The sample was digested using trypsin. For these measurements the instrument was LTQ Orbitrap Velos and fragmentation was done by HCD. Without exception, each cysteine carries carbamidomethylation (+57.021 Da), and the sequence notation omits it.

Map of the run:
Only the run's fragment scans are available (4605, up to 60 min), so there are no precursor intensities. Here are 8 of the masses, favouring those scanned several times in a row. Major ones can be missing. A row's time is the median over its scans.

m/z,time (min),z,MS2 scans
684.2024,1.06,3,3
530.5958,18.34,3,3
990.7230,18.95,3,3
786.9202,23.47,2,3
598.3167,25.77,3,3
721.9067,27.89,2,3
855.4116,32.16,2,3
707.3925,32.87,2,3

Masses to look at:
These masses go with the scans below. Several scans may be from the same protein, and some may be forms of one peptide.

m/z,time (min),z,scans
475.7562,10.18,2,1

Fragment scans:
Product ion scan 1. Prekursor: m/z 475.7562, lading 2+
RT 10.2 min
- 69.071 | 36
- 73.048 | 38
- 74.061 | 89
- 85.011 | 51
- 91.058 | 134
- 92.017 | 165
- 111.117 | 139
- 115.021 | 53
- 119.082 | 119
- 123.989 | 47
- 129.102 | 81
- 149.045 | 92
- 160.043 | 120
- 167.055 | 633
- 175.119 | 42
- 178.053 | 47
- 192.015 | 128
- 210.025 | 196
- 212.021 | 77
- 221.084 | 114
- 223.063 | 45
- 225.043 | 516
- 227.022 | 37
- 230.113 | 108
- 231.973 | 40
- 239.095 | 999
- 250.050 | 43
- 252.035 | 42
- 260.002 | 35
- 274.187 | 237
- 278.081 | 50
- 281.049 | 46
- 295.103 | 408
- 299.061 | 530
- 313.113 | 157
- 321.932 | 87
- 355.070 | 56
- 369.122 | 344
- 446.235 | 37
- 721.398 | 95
Fragment annotation:
- 175.119: y(1) +R
- 274.187: y(2) +V
- 446.235: y(4) +GD
- 721.398: y(6) +FK
- 230.113: b(2) +TQ
- 74.061: a(1)
Assignment: TQFKGDVR - 90%

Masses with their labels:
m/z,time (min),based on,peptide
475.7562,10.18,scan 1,TQFKGDVR